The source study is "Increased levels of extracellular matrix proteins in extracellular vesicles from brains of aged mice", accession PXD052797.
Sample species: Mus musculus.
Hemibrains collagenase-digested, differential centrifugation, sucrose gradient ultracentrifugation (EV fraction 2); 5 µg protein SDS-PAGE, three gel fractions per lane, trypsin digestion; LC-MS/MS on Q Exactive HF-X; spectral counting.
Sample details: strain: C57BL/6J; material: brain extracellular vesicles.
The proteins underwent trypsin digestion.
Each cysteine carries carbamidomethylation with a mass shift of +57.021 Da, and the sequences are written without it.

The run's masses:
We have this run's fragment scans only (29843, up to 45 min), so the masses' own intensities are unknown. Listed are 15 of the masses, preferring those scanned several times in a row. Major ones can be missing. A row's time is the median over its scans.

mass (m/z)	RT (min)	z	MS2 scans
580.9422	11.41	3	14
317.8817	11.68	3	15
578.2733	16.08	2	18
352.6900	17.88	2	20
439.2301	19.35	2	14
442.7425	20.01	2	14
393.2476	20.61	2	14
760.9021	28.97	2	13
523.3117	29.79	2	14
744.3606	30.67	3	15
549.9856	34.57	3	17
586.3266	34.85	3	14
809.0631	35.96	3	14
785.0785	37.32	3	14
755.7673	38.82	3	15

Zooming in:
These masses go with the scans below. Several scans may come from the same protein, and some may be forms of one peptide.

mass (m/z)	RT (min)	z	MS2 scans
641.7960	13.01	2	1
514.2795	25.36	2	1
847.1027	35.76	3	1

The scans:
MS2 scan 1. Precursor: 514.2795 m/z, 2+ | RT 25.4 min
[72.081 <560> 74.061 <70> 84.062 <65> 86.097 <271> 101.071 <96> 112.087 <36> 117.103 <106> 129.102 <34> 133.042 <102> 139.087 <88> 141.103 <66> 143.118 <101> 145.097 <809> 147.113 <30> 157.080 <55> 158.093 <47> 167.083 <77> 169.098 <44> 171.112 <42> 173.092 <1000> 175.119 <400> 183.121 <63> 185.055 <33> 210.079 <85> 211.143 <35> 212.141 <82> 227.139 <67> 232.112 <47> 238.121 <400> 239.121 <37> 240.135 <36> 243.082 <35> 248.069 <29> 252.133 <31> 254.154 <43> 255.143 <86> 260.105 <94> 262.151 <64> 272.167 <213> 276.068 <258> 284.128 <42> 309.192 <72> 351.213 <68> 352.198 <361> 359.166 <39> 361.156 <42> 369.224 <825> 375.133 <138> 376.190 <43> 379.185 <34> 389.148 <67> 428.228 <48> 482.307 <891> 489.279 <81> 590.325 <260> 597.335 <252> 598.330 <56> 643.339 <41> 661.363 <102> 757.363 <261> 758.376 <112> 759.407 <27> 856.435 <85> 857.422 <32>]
Top candidate: no confident match

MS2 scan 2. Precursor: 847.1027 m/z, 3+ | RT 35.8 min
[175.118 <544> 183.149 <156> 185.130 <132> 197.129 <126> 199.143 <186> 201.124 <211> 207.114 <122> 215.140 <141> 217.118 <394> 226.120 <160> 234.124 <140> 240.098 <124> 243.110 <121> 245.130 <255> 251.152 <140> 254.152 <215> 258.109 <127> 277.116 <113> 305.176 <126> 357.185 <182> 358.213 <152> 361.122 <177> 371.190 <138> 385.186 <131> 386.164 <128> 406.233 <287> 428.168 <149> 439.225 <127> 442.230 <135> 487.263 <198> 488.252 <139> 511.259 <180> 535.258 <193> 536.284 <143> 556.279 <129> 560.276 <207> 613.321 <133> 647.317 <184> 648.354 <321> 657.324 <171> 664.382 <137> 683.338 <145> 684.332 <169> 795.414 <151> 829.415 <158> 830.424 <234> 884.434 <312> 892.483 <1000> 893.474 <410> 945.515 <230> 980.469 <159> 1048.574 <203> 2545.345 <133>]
Top candidate: VVDNTTAKEFADSLGVPFLETSAK
Estimated probability: 90%
Other possibilities: -
Peak identities: y(3) (305.176) | y(4) (406.233) | y(6) (648.354) | y(7) (795.414) | y(8) (892.483) | y(10) (1048.574) | b(2) (199.143) | y(2)-NH3 (201.124) | y(9)-H2O++ (487.263) | b(5)-H2O (511.259) | b(7)-H2O (683.338) | b(7)-NH3 (684.332) | PFL internal (358.213)

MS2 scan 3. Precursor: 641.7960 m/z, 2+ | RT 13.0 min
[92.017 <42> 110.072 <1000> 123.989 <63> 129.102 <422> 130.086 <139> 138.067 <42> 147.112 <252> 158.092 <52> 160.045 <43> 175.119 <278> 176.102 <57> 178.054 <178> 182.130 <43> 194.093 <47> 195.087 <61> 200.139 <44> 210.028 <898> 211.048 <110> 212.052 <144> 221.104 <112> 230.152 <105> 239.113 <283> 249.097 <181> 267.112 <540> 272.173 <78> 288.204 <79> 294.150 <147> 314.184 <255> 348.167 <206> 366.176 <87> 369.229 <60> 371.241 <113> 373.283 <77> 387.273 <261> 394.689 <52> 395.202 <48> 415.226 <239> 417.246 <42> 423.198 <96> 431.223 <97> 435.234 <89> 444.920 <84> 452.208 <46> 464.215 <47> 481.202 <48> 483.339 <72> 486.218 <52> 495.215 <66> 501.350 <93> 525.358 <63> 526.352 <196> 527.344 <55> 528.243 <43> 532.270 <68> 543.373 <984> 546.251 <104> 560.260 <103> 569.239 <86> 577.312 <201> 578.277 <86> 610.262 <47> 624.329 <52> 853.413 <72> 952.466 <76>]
Top candidate: HEVGHIDNSM(+15.99)K
Estimated probability: 99%
Other possibilities: -
Peak identities: y(1) (147.112) | y(2) (294.150) | y(4) (495.215) | y(5) (610.262) | b(2) (267.112) | b(3) (366.176) | b(4) (423.198) | b(5) (560.260) | b(7)++ (394.689) | y(1)-H2O (129.102) | y(1)-NH3 (130.086) | y(2)-CH4SO (230.152) | y(4)-CH4SO (431.223) | y(5)-CH4SO (546.251) | y(8)-CH4SO (853.413) | b(2)-H2O (249.097) | b(3)-H2O (348.167) | b(9)-H2O++ (486.218) | a(2) (239.113) | a(4) (395.202) | imm(H) (110.072)

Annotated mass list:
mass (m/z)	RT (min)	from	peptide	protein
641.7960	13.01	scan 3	HEVGHIDNSM(+15.99)K	Ergic1
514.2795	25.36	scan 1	unlabelled	-
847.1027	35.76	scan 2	VVDNTTAKEFADSLGVPFLETSAK	Rab1b